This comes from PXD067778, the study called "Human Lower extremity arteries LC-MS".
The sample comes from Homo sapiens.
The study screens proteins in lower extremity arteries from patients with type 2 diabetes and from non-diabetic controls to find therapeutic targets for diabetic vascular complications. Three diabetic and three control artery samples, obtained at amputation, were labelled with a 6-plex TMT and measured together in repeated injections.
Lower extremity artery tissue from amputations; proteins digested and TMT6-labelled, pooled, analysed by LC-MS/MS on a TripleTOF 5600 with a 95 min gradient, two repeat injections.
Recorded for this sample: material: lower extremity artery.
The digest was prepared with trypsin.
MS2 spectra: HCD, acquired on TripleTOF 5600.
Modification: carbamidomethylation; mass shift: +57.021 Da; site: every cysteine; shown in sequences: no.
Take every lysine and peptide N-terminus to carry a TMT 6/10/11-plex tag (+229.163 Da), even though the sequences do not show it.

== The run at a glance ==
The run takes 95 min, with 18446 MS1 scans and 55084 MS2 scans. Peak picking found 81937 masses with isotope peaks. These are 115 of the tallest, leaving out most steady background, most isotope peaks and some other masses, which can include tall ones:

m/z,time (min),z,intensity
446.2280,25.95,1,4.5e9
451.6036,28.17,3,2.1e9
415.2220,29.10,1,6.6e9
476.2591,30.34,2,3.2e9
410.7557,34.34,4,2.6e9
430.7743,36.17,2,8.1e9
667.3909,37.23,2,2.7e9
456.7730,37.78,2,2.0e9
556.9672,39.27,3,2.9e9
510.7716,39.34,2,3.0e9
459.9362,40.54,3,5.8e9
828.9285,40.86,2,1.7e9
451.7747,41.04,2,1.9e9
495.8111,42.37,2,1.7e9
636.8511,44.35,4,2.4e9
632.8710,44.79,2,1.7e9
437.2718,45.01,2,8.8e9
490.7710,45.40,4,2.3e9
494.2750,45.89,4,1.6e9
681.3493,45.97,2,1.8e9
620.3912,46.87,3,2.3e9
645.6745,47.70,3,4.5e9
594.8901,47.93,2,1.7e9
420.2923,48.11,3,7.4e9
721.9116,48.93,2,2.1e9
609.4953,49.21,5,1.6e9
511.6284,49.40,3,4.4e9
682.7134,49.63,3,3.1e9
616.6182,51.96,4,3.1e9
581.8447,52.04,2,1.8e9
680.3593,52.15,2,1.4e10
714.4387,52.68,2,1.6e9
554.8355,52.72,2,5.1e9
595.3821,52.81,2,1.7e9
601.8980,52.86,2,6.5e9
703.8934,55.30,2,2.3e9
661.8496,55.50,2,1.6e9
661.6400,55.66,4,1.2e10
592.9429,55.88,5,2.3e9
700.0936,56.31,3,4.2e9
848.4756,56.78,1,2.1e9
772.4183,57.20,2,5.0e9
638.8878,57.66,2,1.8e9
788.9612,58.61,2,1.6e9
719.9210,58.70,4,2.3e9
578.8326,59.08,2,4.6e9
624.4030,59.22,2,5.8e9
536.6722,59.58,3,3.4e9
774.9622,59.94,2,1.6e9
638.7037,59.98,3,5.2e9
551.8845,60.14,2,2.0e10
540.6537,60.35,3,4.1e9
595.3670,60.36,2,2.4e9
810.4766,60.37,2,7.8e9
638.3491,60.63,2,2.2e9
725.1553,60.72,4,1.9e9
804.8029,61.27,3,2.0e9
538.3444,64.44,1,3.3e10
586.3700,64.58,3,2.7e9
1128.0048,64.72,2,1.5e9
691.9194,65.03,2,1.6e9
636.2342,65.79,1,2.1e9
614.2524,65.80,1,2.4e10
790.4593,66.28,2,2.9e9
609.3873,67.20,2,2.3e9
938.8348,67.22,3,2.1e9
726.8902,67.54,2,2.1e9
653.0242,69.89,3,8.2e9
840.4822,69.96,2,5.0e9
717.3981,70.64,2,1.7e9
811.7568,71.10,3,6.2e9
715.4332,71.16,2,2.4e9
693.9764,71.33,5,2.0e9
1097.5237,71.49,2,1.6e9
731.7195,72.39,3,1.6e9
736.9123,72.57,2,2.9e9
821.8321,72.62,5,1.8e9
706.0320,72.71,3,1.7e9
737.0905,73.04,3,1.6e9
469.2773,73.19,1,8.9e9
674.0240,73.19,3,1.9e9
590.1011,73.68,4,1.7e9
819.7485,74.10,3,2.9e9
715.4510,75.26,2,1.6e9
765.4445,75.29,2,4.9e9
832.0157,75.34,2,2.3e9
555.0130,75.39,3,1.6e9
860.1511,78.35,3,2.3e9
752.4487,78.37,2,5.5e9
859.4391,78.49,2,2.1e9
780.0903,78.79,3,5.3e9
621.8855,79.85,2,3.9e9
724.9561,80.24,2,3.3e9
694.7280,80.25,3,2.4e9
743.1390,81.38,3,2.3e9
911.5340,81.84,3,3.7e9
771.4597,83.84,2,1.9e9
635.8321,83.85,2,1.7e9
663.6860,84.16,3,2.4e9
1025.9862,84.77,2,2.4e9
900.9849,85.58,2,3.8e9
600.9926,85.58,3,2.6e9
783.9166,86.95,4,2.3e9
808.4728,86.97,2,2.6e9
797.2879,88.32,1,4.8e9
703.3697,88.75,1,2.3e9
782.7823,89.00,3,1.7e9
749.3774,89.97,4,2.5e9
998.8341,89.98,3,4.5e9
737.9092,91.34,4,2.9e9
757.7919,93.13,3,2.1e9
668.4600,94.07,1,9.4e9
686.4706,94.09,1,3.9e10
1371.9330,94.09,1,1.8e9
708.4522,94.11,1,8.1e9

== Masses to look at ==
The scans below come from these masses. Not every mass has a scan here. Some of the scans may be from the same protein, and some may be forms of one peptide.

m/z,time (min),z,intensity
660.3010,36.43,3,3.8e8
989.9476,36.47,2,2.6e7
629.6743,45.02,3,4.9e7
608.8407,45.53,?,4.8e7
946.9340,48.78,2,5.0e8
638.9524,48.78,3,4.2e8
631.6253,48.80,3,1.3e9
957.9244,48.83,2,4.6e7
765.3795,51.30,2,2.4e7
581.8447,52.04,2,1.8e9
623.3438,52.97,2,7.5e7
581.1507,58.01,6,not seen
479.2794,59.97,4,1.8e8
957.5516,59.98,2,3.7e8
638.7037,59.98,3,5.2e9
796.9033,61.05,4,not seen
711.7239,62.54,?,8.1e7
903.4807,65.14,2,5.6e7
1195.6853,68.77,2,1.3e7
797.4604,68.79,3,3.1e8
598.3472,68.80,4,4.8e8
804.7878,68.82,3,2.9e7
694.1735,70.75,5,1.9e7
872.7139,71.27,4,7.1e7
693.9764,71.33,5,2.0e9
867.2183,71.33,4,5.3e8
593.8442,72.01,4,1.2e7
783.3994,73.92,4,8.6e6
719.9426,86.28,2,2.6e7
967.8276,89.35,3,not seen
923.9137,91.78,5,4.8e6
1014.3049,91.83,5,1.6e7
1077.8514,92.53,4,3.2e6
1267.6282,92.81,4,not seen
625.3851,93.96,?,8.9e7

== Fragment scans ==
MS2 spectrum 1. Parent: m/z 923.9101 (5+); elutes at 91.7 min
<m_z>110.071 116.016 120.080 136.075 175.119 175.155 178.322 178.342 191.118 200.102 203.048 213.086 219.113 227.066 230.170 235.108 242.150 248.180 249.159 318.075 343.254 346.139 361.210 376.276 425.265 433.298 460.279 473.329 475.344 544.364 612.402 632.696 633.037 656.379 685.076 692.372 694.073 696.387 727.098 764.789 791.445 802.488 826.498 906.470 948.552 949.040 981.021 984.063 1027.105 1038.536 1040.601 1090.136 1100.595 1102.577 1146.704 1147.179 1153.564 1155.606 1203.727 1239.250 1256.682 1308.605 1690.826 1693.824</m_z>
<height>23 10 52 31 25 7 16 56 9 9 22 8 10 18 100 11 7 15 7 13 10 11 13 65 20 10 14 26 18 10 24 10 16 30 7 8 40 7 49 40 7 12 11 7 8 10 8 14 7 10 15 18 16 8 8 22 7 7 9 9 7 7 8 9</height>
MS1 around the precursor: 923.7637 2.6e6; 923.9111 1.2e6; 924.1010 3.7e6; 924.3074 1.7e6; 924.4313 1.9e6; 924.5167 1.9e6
Assigned peaks:
  376.276 y(1) +K
  475.344 y(2) +V
  612.402 y(3) +H
  1100.595 y(7)
  425.265 b(3)^2 +FKD
  696.387 b(8)^2
  948.552 b(10)^2 +FK
  632.696 b(10)^3
  984.063 b(11)^2 +A
  656.379 b(11)^3
  1040.601 b(12)^2 +L
  694.073 b(12)^3
  1090.136 b(13)^2 +V
  727.098 b(13)^3
  764.789 b(14)^3 +L
  802.488 b(15)^3 +I
  1153.564 y(17)-NH3^2
  191.118 internal-AF-CO
  200.102 internal-AQ
  219.113 internal-AF
  242.150 internal-LQ
  110.071 imm H
  120.080 imm F
  136.075 imm Y
  230.170 whole tag
Matches:
  FKDLGEENFKALVLIAFAQYLQQCPFEDHVK selected as M+1 [moderate]
  FKDLGEENFKALVLIAFAQYLQ(deam)QCPFEDHVK [very weak]
  FKDLGEENFKALVLIAFAQ(deam)YLQQCPFEDHVK [very weak]
  FKDLGEENFKALVLIAFAQYLQQ(deam)CPFEDHVK [very weak]
A deamidated peptide is hard to tell from a heavier isotope of the unmodified one.
From: Albumin (ALB, P02768)

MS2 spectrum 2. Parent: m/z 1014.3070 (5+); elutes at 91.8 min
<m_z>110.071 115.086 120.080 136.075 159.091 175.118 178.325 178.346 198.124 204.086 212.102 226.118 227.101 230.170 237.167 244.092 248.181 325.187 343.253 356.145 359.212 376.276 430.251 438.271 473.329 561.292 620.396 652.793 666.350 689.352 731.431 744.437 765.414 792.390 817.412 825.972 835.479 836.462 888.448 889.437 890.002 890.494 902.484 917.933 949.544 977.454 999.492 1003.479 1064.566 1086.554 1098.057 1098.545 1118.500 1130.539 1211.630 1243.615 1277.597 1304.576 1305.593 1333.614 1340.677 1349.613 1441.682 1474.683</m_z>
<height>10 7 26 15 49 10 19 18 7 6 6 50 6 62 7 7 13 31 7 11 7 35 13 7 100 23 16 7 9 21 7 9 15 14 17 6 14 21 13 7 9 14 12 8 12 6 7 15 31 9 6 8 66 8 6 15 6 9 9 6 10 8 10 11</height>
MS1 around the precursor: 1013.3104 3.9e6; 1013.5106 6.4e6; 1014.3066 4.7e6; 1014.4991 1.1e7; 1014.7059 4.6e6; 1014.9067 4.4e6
Assigned peaks:
  376.276 y(1) +K
  473.329 y(2) +P
  237.167 y(2)^2
  620.396 y(3) +F
  835.479 y(5) +SQ
  792.390 y(18)^3
  359.212 b(1) +E
  430.251 b(2) +A
  561.292 b(3) +M
  689.352 b(4) +Q
  817.412 b(5) +Q
  888.448 b(6) +A
  1003.479 b(7) +D
  1118.500 b(8) +D
  1304.576 b(9) +W
  1474.683 b(11) +LG
  731.431 y(4)-NH3
  198.124 internal-PQ-CO
  226.118 internal-PQ
  227.101 internal-PE
  325.187 internal-VPQ
  356.145 internal-PEE
  438.271 internal-PQVI
  110.071 imm H
  120.080 imm F
  136.075 imm Y
  159.091 imm W
  230.170 whole tag
Matches:
  EAMQQADDWLGVPQVITPEEIIHPDVDEHSVM(ox)TYLSQFPK [strong]
From: Filamin-B (FLNB, O75369)

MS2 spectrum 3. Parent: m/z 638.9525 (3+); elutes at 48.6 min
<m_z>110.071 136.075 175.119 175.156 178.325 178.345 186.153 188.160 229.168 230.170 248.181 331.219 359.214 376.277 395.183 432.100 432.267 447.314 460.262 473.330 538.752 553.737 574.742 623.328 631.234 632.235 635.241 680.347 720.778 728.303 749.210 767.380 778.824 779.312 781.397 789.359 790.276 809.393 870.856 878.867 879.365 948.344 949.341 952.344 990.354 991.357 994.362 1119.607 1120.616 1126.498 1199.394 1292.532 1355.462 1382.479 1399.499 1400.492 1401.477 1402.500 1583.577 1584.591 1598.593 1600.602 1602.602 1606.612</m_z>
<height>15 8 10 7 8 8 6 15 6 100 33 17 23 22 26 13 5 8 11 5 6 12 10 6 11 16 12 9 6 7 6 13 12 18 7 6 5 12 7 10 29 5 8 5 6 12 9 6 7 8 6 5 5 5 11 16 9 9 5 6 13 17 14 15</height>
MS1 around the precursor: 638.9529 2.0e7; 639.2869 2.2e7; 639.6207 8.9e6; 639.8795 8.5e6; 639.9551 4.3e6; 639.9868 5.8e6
Assigned peaks:
  376.277 y(1) +K
  447.314 y(2) +A
  767.380 y(4) +CC
  553.737 y(7)^2 +MAD(na)
  1292.532 y(9) +GE
  728.303 y(10)^2 +Y
  778.824 y(11)^2 +T
  359.214 b(1) +E
  460.262 b(2) +T
  623.328 b(3) +Y
  680.347 b(4) +G
  809.393 b(5) +E
  331.219 a(1)
  432.267 a(2)
  781.397 a(5)
  136.075 imm Y
  230.170 whole tag
Matches:
  ETYGEMADCCAK + a sodium ion in place of a proton (+21.982 Da) (site open) [strong]
From: Albumin (ALB, P02768)

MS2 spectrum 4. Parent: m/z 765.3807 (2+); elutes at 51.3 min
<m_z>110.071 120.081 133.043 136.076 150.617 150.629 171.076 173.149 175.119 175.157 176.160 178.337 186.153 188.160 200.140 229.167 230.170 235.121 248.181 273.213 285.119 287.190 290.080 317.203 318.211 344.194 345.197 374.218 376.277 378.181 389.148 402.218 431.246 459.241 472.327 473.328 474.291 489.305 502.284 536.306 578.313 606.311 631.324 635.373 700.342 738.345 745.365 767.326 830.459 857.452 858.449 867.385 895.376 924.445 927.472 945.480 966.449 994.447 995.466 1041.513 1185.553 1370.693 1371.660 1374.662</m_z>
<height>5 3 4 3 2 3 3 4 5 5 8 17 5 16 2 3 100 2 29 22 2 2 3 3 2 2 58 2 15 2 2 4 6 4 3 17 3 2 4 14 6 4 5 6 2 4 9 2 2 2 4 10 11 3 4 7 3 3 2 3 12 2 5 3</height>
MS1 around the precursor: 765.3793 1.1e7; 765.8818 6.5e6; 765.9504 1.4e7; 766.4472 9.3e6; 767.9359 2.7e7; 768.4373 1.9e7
Assigned peaks:
  376.277 y(1) +K
  536.306 y(2) +C
  635.373 y(3) +V
  924.445 y(5) +CE
  1185.553 y(8) +GGF
  345.197 b(1) +D
  402.218 b(2) +G
  459.241 b(3) +G
  606.311 b(4) +F
  895.376 b(6) +CE
  994.447 b(7) +V
  317.203 a(1)
  374.218 a(2)
  431.246 a(3)
  578.313 a(4)
  867.385 a(6)
  966.449 a(7)
  389.148 internal-CEV
  120.081 imm F
  133.043 imm C(cam)
  230.170 whole tag
Matches:
  DGGFCEVCK [very strong]
From: Prosaposin (PSAP, P07602)

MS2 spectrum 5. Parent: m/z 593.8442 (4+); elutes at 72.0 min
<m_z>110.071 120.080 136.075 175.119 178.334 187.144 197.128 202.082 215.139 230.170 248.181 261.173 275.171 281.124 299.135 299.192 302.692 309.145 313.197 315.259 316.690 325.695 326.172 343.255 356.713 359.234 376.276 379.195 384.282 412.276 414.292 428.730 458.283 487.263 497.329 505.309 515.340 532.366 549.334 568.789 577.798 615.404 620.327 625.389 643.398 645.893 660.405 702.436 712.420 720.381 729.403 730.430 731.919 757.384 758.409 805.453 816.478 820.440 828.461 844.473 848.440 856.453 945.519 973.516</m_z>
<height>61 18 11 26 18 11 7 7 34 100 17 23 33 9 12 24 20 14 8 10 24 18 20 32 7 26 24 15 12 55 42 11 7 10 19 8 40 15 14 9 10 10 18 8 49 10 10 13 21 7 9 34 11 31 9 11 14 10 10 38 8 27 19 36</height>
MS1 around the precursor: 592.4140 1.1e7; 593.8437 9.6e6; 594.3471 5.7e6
Assigned peaks:
  175.119 y(1) +R
  660.405 y(6)
  820.440 y(7) +C
  645.893 y(9)^2 +KL
  731.919 y(11)^2 +GD
  805.453 y(12)^2 +F
  299.192 b(1) +S(-h2o)
  412.276 b(2) +L
  549.334 b(3) +H
  275.171 b(3)^2
  325.695 b(4)^2 +T
  316.690 b(4)-H2O^2
  384.282 a(2)
  643.398 internal-GDKL
  110.071 imm H
  120.080 imm F
  230.170 whole tag
Matches:
  S(-h2o)LHTLFGDKLCTVATLR [strong]
From: Albumin (ALB, P02768)

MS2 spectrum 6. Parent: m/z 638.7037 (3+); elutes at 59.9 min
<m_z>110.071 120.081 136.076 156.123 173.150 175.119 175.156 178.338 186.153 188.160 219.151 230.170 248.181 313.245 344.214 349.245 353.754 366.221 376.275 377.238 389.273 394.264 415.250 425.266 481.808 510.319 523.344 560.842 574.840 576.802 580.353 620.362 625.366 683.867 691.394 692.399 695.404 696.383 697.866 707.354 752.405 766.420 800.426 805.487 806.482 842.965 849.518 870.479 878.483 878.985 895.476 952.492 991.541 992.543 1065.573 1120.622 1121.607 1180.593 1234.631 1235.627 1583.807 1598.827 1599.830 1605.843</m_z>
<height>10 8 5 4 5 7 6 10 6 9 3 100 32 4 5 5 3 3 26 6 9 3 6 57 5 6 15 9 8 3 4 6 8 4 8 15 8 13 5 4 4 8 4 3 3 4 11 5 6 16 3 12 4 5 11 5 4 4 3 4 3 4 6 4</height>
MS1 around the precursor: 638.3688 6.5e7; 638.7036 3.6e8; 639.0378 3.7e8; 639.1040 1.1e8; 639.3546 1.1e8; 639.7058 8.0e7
Assigned peaks:
  376.275 y(1) +K
  523.344 y(2) +F
  766.420 y(4) +EN
  895.476 y(5) +E
  952.492 y(6) +G
  1065.573 y(7) +L
  1180.593 y(8) +D
  377.238 b(1) +F
  849.518 b(3) +KD
  425.266 b(3)^2
  481.808 b(4)^2 +L
  510.319 b(5)^2 +G
  574.840 b(6)^2 +E
  696.383 b(8)^2 +EN
  620.362 y(3)-NH3
  349.245 a(1)
  120.081 imm F
  230.170 whole tag
Matches:
  FKDLGEENFK [very strong]
From: Albumin (ALB, P02768)

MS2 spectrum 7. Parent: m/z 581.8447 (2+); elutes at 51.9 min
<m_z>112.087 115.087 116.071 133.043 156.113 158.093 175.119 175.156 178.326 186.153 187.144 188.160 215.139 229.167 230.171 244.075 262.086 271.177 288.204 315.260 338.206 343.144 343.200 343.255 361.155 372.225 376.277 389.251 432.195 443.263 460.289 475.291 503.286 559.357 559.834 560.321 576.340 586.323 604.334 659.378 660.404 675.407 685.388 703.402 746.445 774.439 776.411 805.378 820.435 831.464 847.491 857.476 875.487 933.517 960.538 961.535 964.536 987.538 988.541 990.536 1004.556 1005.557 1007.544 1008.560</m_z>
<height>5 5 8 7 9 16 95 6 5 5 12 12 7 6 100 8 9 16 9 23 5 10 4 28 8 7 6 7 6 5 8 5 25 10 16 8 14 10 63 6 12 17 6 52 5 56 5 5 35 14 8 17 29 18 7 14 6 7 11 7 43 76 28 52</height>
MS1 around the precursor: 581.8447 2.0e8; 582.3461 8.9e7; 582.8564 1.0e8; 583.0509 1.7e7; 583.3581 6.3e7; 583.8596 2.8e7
Compared with scan 5, this peptide measures about 1209.67 Da lighter. Recurring here: scan 5's y(1), y(6) and y(7).
Assigned peaks:
  175.119 y(1) +R
  288.204 y(2) +L
  389.251 y(3) +T
  460.289 y(4) +A
  559.357 y(5) +V
  660.404 y(6) +T
  820.435 y(7) +C
  343.255 b(1) +L
  503.286 b(2) +C
  604.334 b(3) +T
  703.402 b(4) +V
  774.439 b(5) +A
  875.487 b(6) +T
  158.093 y(1)-NH3
  271.177 y(2)-NH3
  372.225 y(3)-NH3
  443.263 y(4)-NH3
  586.323 b(3)-H2O
  685.388 b(4)-H2O
  857.476 b(6)-H2O
  315.260 a(1)
  475.291 a(2)
  576.340 a(3)
  675.407 a(4)
  746.445 a(5)
  847.491 a(6)
  187.144 internal-TL-CO
  215.139 internal-TL
  244.075 internal-CT-H2O
  262.086 internal-CT
  343.144 internal-CTV-H2O
  361.155 internal-CTV
  432.195 internal-CTVA
  112.087 imm R-NH3
  133.043 imm C(cam)
  230.171 whole tag
Matches:
  LCTVATLR [very strong]
From: Albumin (ALB, P02768)

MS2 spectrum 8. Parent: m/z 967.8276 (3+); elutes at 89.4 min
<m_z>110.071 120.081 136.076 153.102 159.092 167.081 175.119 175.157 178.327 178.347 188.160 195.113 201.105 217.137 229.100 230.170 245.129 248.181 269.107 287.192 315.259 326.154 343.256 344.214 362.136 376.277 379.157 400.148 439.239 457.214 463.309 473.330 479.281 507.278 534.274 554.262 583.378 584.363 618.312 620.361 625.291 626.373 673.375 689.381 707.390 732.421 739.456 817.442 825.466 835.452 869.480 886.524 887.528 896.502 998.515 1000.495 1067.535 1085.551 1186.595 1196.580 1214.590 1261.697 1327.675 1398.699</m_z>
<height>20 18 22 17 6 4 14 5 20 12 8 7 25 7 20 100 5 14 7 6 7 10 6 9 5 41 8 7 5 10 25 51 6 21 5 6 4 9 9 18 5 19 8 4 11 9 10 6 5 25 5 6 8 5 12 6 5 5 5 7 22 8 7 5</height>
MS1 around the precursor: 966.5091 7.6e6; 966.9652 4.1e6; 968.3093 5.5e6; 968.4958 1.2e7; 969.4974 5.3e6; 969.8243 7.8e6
Assigned peaks:
  376.277 y(1) +K
  473.330 y(2) +P
  869.480 y(5) +HMQ
  344.214 b(1) +N
  507.278 b(2) +Y
  620.361 b(3) +I
  707.390 b(4) +S
  835.452 b(5) +Q
  998.515 b(6) +Y
  1085.551 b(7) +S
  1214.590 b(8) +E
  1327.675 b(9) +I
  583.378 y(3)-H2O
  584.363 y(3)-NH3
  689.381 b(4)-H2O
  817.442 b(5)-H2O
  1067.535 b(7)-H2O
  1196.580 b(8)-H2O
  479.281 a(2)
  1186.595 a(8)
  400.148 internal-MMH
  110.071 imm H
  136.076 imm Y
  230.170 whole tag
Matches:
  NYISQYSEIAIQMMMHMQPK [very strong]
From: Prosaposin (PSAP, P07602)

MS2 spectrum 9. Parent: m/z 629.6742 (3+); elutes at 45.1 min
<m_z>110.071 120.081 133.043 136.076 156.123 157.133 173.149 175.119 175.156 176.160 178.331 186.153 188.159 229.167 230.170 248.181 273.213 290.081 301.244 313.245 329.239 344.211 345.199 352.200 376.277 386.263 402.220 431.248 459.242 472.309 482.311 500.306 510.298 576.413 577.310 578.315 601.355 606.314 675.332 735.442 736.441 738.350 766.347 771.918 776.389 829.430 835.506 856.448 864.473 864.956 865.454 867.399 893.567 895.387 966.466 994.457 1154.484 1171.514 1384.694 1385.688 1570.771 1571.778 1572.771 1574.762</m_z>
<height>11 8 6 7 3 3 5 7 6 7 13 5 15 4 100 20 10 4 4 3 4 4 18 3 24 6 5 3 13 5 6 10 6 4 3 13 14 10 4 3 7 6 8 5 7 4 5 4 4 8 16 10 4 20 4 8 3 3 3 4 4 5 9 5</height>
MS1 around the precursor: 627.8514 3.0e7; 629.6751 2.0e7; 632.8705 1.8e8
Relative to scan 4, the neutral mass is about 357.25 Da heavier. Shared peaks include that scan's b(1), b(2), b(3), b(4), b(6), b(7) and y(1). Moved by the same mass: that scan's y(2) to 893.567 (y(3) here).
Assigned peaks:
  376.277 y(1) +K
  893.567 y(3) +CK
  771.918 y(9)^2
  345.199 b(1) +D
  402.220 b(2) +G
  459.242 b(3) +G
  606.314 b(4) +F
  766.347 b(5) +C
  895.387 b(6) +E
  994.457 b(7) +V
  1154.484 b(8) +C
  431.248 a(3)
  578.315 a(4)
  738.350 a(5)
  966.466 a(7)
  120.081 imm F
  133.043 imm C(cam)
  230.170 whole tag
Matches:
  DGGFCEVCKK [very strong]
From: Prosaposin (PSAP, P07602)

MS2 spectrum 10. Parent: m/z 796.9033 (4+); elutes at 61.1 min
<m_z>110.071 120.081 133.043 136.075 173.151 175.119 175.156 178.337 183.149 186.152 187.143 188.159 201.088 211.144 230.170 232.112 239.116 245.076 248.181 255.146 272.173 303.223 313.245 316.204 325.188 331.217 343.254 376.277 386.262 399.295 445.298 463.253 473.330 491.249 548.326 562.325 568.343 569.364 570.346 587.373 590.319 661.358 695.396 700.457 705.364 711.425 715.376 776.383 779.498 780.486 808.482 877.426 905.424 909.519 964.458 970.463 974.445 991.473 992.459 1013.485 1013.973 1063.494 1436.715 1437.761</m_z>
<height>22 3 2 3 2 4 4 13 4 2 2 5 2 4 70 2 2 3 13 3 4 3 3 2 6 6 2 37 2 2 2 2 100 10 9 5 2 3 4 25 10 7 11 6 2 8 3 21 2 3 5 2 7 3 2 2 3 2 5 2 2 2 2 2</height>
Assigned peaks:
  376.277 y(1) +K
  548.326 y(3) +GD
  695.396 y(4) +F
  808.482 y(5) +L
  909.519 y(6) +T
  331.217 b(1) +T
  491.249 b(2) +C
  590.319 b(3) +V
  661.358 b(4) +A
  776.383 b(5) +D
  905.424 b(6) +E
  992.459 b(7) +S
  1063.494 b(8) +A
  974.445 b(7)-H2O
  303.223 a(1)
  463.253 a(2)
  562.325 a(3)
  877.426 a(6)
  964.458 a(7)
  110.071 imm H
  120.081 imm F
  133.043 imm C(cam)
  230.170 whole tag
Matches:
  TCVADESAENCDKSLHTLFGDK [very strong]
From: Albumin (ALB, P02768)

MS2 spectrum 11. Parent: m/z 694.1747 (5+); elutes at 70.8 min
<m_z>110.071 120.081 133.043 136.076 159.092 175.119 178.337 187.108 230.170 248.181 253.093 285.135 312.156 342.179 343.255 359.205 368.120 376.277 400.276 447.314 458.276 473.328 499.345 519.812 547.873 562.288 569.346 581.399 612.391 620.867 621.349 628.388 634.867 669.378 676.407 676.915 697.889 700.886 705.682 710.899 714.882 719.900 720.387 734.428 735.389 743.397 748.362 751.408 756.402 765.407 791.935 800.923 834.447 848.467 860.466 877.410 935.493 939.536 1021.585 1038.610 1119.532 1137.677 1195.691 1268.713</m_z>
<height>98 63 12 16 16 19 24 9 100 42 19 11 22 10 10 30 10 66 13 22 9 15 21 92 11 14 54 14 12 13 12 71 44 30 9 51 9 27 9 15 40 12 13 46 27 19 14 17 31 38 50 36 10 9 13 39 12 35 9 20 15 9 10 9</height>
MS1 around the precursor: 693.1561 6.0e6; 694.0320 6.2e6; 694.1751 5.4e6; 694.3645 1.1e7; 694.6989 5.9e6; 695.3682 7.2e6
Assigned peaks:
  376.277 y(1) +K
  547.873 y(5)^2
  612.391 y(6)^2 +E
  676.915 y(7)^2 +E
  734.428 y(8)^2 +N(deam)
  791.935 y(9)^2 +D
  860.466 y(10)^2 +H
  343.255 b(1) +L
  1038.610 b(7)
  519.812 b(7)^2
  1137.677 b(8) +V
  569.346 b(8)^2
  1268.713 b(9) +M
  634.867 b(9)^2
  714.882 b(10)^2 +C
  765.407 b(11)^2 +T
  800.923 b(12)^2 +A
  705.682 b(16)^3
  581.399 b(3)-NH3
  1021.585 b(7)-NH3
  756.402 b(11)-H2O^2
  253.093 internal-HD
  285.135 internal-FH
  368.120 internal-HDN(deam)
  110.071 imm H
  120.081 imm F
  133.043 imm C(cam)
  230.170 whole tag
Matches:
  LVRPEVDVMCTAFHDN(deam)EETFLKK [strong]
From: Albumin (ALB, P02768)

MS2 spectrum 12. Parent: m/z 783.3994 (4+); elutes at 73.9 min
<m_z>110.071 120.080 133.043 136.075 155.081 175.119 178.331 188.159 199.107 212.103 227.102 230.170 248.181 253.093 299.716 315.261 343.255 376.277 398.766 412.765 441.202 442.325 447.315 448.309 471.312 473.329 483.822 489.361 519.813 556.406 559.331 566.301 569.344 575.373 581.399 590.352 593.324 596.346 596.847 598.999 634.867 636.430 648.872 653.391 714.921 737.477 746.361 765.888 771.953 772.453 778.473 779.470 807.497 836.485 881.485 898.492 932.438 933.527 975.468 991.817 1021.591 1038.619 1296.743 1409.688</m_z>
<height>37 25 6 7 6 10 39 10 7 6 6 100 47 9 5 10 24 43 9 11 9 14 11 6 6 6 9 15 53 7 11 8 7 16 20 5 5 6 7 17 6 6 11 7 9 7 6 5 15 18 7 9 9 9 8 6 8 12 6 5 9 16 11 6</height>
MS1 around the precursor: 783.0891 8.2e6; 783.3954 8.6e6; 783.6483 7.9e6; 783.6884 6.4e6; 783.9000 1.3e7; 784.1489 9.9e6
Relative to scan 11, the neutral mass is about 336.27 Da lighter. The peaks in common include scan 11's b(1), b(7), b(7)^2, b(8)^2, b(9)^2 and y(1). Shifted by that mass, divided by the ion's charge: scan 11's y(8)^2 to 566.301 (y(7)^2 here).
Assigned peaks:
  376.277 y(1) +K
  489.361 y(2) +L
  636.430 y(3) +F
  737.477 y(4) +T
  566.301 y(7)^2 +NE(na)E
  343.255 b(1) +L
  442.325 b(2) +V
  299.716 b(3)^2 +R
  412.765 b(5)^2 +PE
  1038.619 b(7) +VD
  519.813 b(7)^2
  569.344 b(8)^2 +V
  634.867 b(9)^2 +M
  581.399 b(3)-NH3
  807.497 b(5)-NH3
  1021.591 b(7)-NH3
  315.261 a(1)
  441.202 internal-PEVD
  110.071 imm H
  120.080 imm F
  133.043 imm C(cam)
  230.170 whole tag
Matches:
  LVRPEVDVMCTAFHDNEETFLK and a sodium ion in place of a proton (+21.982 Da), position not fixed by the fragments [strong]
From: Albumin (ALB, P02768)

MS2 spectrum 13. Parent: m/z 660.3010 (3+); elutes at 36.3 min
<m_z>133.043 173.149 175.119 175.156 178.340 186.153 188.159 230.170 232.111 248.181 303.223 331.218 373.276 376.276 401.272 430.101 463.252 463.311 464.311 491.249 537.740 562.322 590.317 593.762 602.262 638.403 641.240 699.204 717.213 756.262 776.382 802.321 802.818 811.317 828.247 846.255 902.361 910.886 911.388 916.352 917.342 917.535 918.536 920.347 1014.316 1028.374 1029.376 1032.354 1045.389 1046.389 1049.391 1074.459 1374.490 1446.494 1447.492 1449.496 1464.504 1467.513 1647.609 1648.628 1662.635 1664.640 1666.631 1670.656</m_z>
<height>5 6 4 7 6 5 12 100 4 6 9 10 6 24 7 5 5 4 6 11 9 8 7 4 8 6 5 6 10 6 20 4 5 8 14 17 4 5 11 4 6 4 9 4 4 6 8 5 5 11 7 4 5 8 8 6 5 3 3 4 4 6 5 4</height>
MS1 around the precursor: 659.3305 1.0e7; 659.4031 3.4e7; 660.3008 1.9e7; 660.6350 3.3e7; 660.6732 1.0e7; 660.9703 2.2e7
Against scan 10, this peptide measures about 1205.70 Da lighter. Shared peaks include that scan's b(1), b(2), b(3), b(5) and y(1).
Assigned peaks:
  376.276 y(1) +K
  537.740 y(7)^2
  602.262 y(8)^2 +E
  331.218 b(1) +T
  491.249 b(2) +C
  590.317 b(3) +V
  776.382 b(5) +AD
  303.223 a(1)
  463.252 a(2)
  562.322 a(3)
  133.043 imm C(cam)
  230.170 whole tag
Matches:
  TCVADESAENCDK, carrying a sodium ion in place of a proton (+21.982 Da) at an undetermined site [strong]
From: Albumin (ALB, P02768)

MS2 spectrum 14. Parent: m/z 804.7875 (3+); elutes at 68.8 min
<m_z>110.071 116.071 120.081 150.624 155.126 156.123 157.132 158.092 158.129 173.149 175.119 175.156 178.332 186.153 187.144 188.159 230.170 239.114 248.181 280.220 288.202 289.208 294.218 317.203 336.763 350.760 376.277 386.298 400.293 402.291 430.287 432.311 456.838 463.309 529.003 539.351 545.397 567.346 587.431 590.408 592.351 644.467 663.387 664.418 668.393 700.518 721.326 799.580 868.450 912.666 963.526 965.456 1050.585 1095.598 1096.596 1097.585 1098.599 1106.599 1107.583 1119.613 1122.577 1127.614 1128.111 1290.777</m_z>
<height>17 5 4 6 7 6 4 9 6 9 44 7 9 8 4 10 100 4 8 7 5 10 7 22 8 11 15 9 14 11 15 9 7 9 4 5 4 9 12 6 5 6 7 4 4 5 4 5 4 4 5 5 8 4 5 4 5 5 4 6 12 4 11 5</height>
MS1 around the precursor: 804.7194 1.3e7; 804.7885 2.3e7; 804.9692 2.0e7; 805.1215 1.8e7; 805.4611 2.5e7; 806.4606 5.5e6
Assigned peaks:
  175.119 y(1) +R
  288.202 y(2) +L
  1290.777 y(9)
  317.203 b(1) +S
  430.287 b(2) +L
  567.346 b(3) +H
  668.393 b(4) +T
  1122.577 b(8)
  1119.613 b(16)^2
  158.092 y(1)-NH3
  289.208 a(1)
  402.291 a(2)
  539.351 a(3)
  110.071 imm H
  120.081 imm F
  230.170 whole tag
Matches:
  SLHTLFGDKLCTVATLR plus a sodium ion in place of a proton (+21.982 Da), site not determined [weak]
From: Albumin (ALB, P02768), if the peptide is right

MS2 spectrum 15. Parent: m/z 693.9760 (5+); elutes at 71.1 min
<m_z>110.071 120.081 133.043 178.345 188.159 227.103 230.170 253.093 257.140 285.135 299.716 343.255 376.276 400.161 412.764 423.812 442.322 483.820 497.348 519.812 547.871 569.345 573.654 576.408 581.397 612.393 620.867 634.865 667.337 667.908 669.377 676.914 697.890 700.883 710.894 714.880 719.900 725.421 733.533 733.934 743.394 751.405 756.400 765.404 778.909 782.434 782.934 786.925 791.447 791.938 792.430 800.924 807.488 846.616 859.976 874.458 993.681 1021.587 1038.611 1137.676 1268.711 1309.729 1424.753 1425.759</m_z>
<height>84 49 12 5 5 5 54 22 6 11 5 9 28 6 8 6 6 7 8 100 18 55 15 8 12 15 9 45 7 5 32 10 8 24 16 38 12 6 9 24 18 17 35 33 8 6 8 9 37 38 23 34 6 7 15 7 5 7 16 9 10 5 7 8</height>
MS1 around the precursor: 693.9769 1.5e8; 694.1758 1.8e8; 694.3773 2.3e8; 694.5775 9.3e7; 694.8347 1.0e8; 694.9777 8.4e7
Compared with scan 11, this peptide measures about 0.99 Da lighter. Shared peaks include scan 11's b(9)^2, b(10)^2, b(11)^2, b(12)^2, y(1), y(5)^2, y(6)^2 and y(7)^2. Shifted by that mass, divided by the ion's charge: scan 11's y(8)^2 to 733.934, y(9)^2 to 791.447, y(10)^2 to 859.976.
Assigned peaks:
  376.276 y(1) +K
  733.533 y(2) +K
  846.616 y(3) +L
  423.812 y(3)^2
  993.681 y(4) +F
  497.348 y(4)^2
  547.871 y(5)^2 +T
  612.393 y(6)^2 +E
  676.914 y(7)^2 +E
  733.934 y(8)^2 +N
  791.447 y(9)^2 +D
  859.976 y(10)^2 +H
  573.654 y(10)^3
  343.255 b(1) +L
  442.322 b(2) +V
  299.716 b(3)^2 +R
  412.764 b(5)^2 +PE
  1038.611 b(7) +VD
  519.812 b(7)^2
  1137.676 b(8) +V
  569.345 b(8)^2
  634.865 b(9)^2 +M
  714.880 b(10)^2 +C
  765.404 b(11)^2 +T
  800.924 b(12)^2 +A
  874.458 b(13)^2 +F
  667.337 b(15)^3 +HD
  667.908 y(7)-H2O^2
  725.421 y(8)-NH3^2
  782.934 y(9)-NH3^2
  581.397 b(3)-NH3
  807.488 b(5)-NH3
  1021.587 b(7)-NH3
  756.400 b(11)-H2O^2
  227.103 internal-PE
  253.093 internal-HD
  257.140 internal-FH-CO
  285.135 internal-FH
  400.161 internal-FHD
  110.071 imm H
  120.081 imm F
  133.043 imm C(cam)
  230.170 whole tag
Matches:
  LVRPEVDVMCTAFHDNEETFLKK [very strong]
From: Albumin (ALB, P02768)

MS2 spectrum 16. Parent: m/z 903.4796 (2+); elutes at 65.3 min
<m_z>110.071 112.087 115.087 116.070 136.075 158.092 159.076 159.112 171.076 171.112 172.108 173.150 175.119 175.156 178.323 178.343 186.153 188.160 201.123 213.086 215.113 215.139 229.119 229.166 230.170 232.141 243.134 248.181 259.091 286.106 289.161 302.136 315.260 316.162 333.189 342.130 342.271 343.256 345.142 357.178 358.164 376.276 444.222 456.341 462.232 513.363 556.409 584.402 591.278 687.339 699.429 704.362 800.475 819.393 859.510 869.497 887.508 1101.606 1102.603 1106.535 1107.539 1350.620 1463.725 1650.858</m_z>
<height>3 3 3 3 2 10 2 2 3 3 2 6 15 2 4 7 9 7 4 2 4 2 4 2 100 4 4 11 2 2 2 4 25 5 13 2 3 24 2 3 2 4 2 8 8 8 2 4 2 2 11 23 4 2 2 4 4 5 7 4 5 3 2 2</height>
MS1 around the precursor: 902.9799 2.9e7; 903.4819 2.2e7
Assigned peaks: none made
Matches: no peptide assigned
Part of the spectrum fits: ILGADTSVDLEETGR (2+, m/z 902.98): y(1) 175.119, y(2) 232.141, y(3) 333.189, b(2) 456.341, y(4) 462.232, b(3) 513.363, b(5) 699.429, y(6) 704.362, b(6) 800.475, b(7) 887.508, b(9) 1101.606, y(10) 1106.535

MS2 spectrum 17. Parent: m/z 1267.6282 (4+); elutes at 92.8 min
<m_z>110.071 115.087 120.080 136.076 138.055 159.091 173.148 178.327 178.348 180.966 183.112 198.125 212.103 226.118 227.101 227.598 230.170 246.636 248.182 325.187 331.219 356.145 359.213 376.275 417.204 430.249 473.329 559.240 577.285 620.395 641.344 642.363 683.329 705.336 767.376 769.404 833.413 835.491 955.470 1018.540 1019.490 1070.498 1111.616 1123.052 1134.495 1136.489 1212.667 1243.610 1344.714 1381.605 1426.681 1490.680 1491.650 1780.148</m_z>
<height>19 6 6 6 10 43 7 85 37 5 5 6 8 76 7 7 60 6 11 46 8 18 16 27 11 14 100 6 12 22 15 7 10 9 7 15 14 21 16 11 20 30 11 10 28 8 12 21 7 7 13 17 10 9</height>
Same neutral mass as scan 2, at another charge. A modification may sit on another residue here, which would move the fragments between the two sites. Recurring here: scan 2's b(1), b(2), y(1), y(2), y(3) and y(5).
Assigned peaks:
  376.275 y(1) +K
  473.329 y(2) +P
  620.395 y(3) +F
  835.491 y(5) +SQ
  1212.667 y(8) +TYL
  359.213 b(1) +E
  430.249 b(2) +A
  577.285 b(3) +M(ox)
  705.336 b(4) +Q
  833.413 b(5) +Q
  1134.495 b(8) +ADD
  1490.680 b(11) +WLG
  641.344 b(4)-CH4SO
  769.404 b(5)-CH4SO
  955.470 b(7)-CH4SO
  1070.498 b(8)-CH4SO
  1426.681 b(11)-CH4SO
  331.219 a(1)
  325.187 internal-VPQ
  356.145 internal-PEE
  110.071 imm H
  120.080 imm F
  136.076 imm Y
  159.091 imm W
  230.170 whole tag
Matches:
  EAM(ox)QQADDWLGVPQVITPEEIIHPDVDEHSVMTYLSQFPK [strong]
From: Filamin-B (FLNB, O75369)

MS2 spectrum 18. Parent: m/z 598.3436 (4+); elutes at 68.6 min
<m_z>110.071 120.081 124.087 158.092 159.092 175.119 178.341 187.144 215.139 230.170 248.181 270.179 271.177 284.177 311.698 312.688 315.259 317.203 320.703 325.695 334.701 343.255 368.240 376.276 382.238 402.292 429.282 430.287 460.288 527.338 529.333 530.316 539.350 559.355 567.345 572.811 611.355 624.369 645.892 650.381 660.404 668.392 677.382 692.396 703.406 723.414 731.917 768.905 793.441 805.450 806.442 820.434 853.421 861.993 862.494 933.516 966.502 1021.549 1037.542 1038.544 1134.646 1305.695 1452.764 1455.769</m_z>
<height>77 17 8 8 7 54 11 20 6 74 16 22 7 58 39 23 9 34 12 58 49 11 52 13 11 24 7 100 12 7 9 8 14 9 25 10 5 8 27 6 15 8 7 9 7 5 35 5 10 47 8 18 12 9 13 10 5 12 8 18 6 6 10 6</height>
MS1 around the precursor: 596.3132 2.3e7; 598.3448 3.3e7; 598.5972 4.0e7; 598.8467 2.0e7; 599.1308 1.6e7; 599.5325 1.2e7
Compared with scan 5, the neutral mass is about 18.00 Da heavier. Recurring here: scan 5's y(1), y(6), y(7), y(9)^2, y(11)^2 and y(12)^2. Moved by the same mass, divided by the ion's charge: that scan's b(3) to 567.345, b(3)^2 to 284.177, b(4)^2 to 334.701.
Assigned peaks:
  175.119 y(1) +R
  460.288 y(4) +ATL
  559.355 y(5) +V
  660.404 y(6) +T
  820.434 y(7) +C
  933.516 y(8) +L
  645.892 y(9)^2 +K
  703.406 y(10)^2 +D
  731.917 y(11)^2 +G
  805.450 y(12)^2 +F
  861.993 y(13)^2 +L
  317.203 b(1) +S
  430.287 b(2) +L
  567.345 b(3) +H
  284.177 b(3)^2
  668.392 b(4) +T
  334.701 b(4)^2
  158.092 y(1)-NH3
  271.177 y(2)-NH3
  650.381 b(4)-H2O
  325.695 b(4)-H2O^2
  382.238 b(5)-H2O^2
  402.292 a(2)
  539.350 a(3)
  187.144 internal-TL-CO
  215.139 internal-TL
  530.316 internal-GDK
  677.382 internal-FGDK
  110.071 imm H
  120.081 imm F
  230.170 whole tag
  862.494 y(13)^2 isotope
Matches:
  SLHTLFGDKLCTVATLR [strong]
From: Albumin (ALB, P02768)

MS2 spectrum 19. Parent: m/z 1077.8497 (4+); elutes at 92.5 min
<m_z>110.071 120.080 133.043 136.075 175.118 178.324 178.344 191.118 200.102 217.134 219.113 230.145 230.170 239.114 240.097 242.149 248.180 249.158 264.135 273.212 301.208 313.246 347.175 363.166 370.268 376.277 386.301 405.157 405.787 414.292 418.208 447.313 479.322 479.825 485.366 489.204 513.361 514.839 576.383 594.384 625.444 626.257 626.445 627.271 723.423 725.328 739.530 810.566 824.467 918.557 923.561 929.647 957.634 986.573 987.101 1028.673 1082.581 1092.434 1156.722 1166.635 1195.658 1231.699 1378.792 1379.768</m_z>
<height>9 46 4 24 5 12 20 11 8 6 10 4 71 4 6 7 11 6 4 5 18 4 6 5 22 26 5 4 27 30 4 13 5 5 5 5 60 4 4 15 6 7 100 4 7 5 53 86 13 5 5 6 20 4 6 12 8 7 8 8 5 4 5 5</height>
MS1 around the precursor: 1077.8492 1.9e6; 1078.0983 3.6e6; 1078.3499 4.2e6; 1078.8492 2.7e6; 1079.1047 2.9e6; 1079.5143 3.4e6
Assigned peaks:
  376.277 y(1) +K
  447.313 y(2) +A
  594.384 y(3) +F
  723.423 y(4) +E
  824.467 y(5) +T
  1166.635 y(8) +NEV
  1378.792 y(10) +LV
  301.208 b(1) +A
  414.292 b(2) +L
  513.361 b(3) +V
  626.445 b(4) +L
  739.530 b(5) +I
  810.566 b(6) +A
  957.634 b(7) +F
  1028.673 b(8) +A
  1156.722 b(9) +Q
  273.212 a(1)
  386.301 a(2)
  485.366 a(3)
  191.118 internal-AF-CO
  200.102 internal-AQ
  219.113 internal-AF
  242.149 internal-LQ
  363.166 internal-AQY
  405.157 internal-CPF
  418.208 internal-AFAQ
  626.257 internal-PFEDH
  725.328 internal-PFEDHV
  110.071 imm H
  120.080 imm F
  133.043 imm C(cam)
  136.075 imm Y
  230.170 whole tag
Matches:
  ALVLIAFAQYLQQCPFEDHVKLVNEVTEFAK [very strong]
From: Albumin (ALB, P02768)

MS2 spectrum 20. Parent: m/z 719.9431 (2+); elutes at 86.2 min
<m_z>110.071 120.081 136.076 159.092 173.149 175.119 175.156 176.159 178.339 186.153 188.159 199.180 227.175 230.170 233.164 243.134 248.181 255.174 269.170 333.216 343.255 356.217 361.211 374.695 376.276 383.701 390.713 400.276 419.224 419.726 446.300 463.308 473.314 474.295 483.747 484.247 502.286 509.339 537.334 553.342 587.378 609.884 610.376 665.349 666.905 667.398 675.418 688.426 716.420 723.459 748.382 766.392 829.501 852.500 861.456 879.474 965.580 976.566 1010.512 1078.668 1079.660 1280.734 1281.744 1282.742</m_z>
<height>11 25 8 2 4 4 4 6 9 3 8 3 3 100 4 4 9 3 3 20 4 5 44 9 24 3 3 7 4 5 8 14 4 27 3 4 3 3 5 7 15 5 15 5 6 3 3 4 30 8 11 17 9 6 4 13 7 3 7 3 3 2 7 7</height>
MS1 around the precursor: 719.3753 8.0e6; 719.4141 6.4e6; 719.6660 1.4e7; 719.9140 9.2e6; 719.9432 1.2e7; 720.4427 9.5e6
Assigned peaks:
  376.276 y(1) +K
  463.308 y(2) +S
  610.376 y(3) +F
  723.459 y(4) +L
  852.500 y(5) +E
  965.580 y(6) +L
  1078.668 y(7) +I
  361.211 b(1) +M
  474.295 b(2) +I
  587.378 b(3) +L
  716.420 b(4) +E
  829.501 b(5) +L
  976.566 b(6) +F
  333.216 a(1)
  446.300 a(2)
  688.426 a(4)
  199.180 internal-IL-CO
  227.175 internal-IL
  243.134 internal-LE
  356.217 internal-ILE
  120.081 imm F
  230.170 whole tag
Matches:
  MILELFSK [very strong]
From: Glutathione S-transferase omega-1 (GSTO1, P78417)

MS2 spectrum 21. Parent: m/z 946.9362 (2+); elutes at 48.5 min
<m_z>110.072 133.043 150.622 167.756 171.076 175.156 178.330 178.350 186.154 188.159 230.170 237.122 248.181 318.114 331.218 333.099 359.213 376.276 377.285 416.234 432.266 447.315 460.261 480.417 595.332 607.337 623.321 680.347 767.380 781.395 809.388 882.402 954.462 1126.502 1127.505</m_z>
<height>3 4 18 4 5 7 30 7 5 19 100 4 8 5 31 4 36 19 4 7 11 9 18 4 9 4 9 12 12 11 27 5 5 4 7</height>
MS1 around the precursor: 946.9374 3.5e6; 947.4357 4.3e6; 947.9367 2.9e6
Compared with scan 3, this peptide measures about 21.98 Da lighter. Shared peaks include scan 3's b(1), b(2), b(3), b(4), b(5), y(1), y(2) and y(4).
Assigned peaks:
  376.276 y(1) +K
  447.315 y(2) +A
  767.380 y(4) +CC
  882.402 y(5) +D
  359.213 b(1) +E
  460.261 b(2) +T
  623.321 b(3) +Y
  680.347 b(4) +G
  809.388 b(5) +E
  1126.502 b(8) +MAD
  331.218 a(1)
  432.266 a(2)
  595.332 a(3)
  781.395 a(5)
  318.114 internal-GEM
  133.043 imm C(cam)
  230.170 whole tag
Matches:
  ETYGEMADCCAK [very strong]
From: Albumin (ALB, P02768)

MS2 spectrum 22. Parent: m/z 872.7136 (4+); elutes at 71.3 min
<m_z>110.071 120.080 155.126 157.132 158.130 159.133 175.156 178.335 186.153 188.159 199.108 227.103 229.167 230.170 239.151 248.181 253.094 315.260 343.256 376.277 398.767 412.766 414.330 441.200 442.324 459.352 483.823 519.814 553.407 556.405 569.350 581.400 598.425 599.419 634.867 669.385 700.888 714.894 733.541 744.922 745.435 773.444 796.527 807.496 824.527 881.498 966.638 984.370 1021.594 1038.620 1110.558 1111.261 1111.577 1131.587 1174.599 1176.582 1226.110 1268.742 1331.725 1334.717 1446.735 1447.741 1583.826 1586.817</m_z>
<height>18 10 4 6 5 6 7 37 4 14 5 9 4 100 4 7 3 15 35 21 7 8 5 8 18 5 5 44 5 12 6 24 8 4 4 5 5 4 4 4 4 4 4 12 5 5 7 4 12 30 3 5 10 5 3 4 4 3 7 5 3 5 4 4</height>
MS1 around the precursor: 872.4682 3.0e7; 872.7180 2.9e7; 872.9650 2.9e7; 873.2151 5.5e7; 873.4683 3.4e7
Assigned peaks:
  376.277 y(1) +K
  733.541 y(2) +K
  1110.558 y(14)^2
  343.256 b(1) +L
  442.324 b(2) +V
  598.425 b(3) +R
  824.527 b(5) +PE
  412.766 b(5)^2
  1038.620 b(7) +VD
  519.814 b(7)^2
  569.350 b(8)^2 +V
  1268.742 b(9) +M
  634.867 b(9)^2
  714.894 b(10)^2 +C
  581.400 b(3)-NH3
  807.496 b(5)-NH3
  1021.594 b(7)-NH3
  1583.826 b(12)-NH3
  315.260 a(1)
  414.330 a(2)
  796.527 a(5)
  199.108 internal-PE-CO
  227.103 internal-PE
  441.200 internal-PEVD
  110.071 imm H
  120.080 imm F
  230.170 whole tag
Matches:
  LVRPEVDVMCTAFHDNEETFLKK with a sodium ion in place of a proton (+21.982 Da) (unlocalised) [weak]
From: Albumin (ALB, P02768), if the peptide is right

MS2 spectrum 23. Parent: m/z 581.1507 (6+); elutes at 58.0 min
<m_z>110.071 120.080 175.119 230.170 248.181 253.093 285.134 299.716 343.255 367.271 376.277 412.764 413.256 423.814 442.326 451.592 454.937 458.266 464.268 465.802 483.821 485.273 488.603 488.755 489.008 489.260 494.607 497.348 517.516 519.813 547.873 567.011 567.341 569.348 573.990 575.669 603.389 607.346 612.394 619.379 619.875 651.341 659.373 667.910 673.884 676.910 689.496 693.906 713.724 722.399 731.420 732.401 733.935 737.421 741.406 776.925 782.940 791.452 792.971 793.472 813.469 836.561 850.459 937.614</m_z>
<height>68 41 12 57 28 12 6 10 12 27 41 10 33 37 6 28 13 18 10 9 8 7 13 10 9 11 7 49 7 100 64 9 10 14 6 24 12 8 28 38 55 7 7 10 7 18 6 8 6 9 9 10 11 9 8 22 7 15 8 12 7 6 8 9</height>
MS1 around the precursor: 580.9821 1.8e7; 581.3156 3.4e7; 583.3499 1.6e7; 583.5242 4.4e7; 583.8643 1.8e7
Against scan 15, this peptide measures about 16.02 Da heavier. Recurring here: that scan's y(1), y(3)^2, y(4)^2, y(5)^2, y(6)^2, y(7)^2, y(8)^2 and y(9)^2.
Assigned peaks:
  376.277 y(1) +K
  367.271 y(2)^2 +K
  423.814 y(3)^2 +L
  497.348 y(4)^2 +F
  547.873 y(5)^2 +T
  612.394 y(6)^2 +E
  676.910 y(7)^2 +E
  733.935 y(8)^2 +N
  791.452 y(9)^2 +D
  343.255 b(1) +L
  442.326 b(2) +V
  299.716 b(3)^2 +R
  412.764 b(5)^2 +PE
  519.813 b(7)^2 +VD
  569.348 b(8)^2 +V
  603.389 y(6)-H2O^2
  667.910 y(7)-H2O^2
  782.940 y(9)-NH3^2
  253.093 internal-HD
  285.134 internal-FH
  110.071 imm H
  120.080 imm F
  230.170 whole tag
Matches:
  LVRPEVDVM(ox)CTAFHDNEETFLKK [strong]
From: Albumin (ALB, P02768)

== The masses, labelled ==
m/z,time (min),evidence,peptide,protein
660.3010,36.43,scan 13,"TCVADESAENCDK and a sodium ion in place of a proton (+21.982 Da), position not fixed by the fragments",ALB
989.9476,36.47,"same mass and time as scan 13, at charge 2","TCVADESAENCDK plus a sodium ion in place of a proton (+21.982 Da), site not determined",ALB
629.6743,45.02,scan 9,DGGFCEVCKK,PSAP
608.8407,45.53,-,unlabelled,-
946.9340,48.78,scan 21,ETYGEMADCCAK,ALB
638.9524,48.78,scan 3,"ETYGEMADCCAK, carrying a sodium ion in place of a proton (+21.982 Da) at an undetermined site",ALB
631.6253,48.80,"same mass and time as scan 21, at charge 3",ETYGEMADCCAK,ALB
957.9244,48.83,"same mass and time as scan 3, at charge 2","ETYGEMADCCAK, carrying a sodium ion in place of a proton (+21.982 Da) at an undetermined site",ALB
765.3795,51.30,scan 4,DGGFCEVCK,PSAP
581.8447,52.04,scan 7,LCTVATLR,ALB
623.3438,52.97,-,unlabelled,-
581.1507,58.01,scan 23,LVRPEVDVM(ox)CTAFHDNEETFLKK,ALB
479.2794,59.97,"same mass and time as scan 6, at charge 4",FKDLGEENFK,ALB
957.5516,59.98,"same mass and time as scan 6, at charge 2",FKDLGEENFK,ALB
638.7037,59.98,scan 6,FKDLGEENFK,ALB
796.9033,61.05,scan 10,TCVADESAENCDKSLHTLFGDK,ALB
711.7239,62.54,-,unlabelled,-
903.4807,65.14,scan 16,unlabelled,-
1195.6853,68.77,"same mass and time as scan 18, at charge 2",SLHTLFGDKLCTVATLR,ALB
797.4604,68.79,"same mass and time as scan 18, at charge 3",SLHTLFGDKLCTVATLR,ALB
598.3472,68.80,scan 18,SLHTLFGDKLCTVATLR,ALB
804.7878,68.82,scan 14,"SLHTLFGDKLCTVATLR and a sodium ion in place of a proton (+21.982 Da), position not fixed by the fragments (only a guess)","ALB, if the peptide is right"
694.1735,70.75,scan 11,LVRPEVDVMCTAFHDN(deam)EETFLKK,ALB
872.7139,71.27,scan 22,LVRPEVDVMCTAFHDNEETFLKK with a sodium ion in place of a proton (+21.982 Da); the site is not settled (only a guess),"ALB, if the peptide is right"
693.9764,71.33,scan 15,LVRPEVDVMCTAFHDNEETFLKK,ALB
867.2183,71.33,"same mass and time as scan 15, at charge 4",LVRPEVDVMCTAFHDNEETFLKK,ALB
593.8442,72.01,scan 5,S(-h2o)LHTLFGDKLCTVATLR,ALB
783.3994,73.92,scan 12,LVRPEVDVMCTAFHDNEETFLK with a sodium ion in place of a proton (+21.982 Da); the site is not settled,ALB
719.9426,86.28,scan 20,MILELFSK,GSTO1
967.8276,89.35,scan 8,NYISQYSEIAIQMMMHMQPK,PSAP
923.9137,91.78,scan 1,FKDLGEENFKALVLIAFAQYLQQCPFEDHVK selected as M+1 (uncertain),ALB
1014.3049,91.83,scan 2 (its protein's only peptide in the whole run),EAMQQADDWLGVPQVITPEEIIHPDVDEHSVM(ox)TYLSQFPK,FLNB (rests on one peptide)
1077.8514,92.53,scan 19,ALVLIAFAQYLQQCPFEDHVKLVNEVTEFAK,ALB
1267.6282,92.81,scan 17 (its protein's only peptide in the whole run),EAM(ox)QQADDWLGVPQVITPEEIIHPDVDEHSVMTYLSQFPK,FLNB (rests on one peptide)
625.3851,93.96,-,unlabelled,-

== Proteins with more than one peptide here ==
- Scans 1, 3, 5, 6, 7, 10, 11, 12, 13, 15, 18, 19, 21 and 23: 10 peptides of Albumin (ALB, P02768). These scans cover residues 35-117 and 139-161 of its 609 residues. Scans 14 and 22 may belong here too.
- Scans 4, 8 and 9: 3 peptides of Prosaposin (PSAP, P07602). These scans cover residues 243-262 and 405-414 of its 524 residues.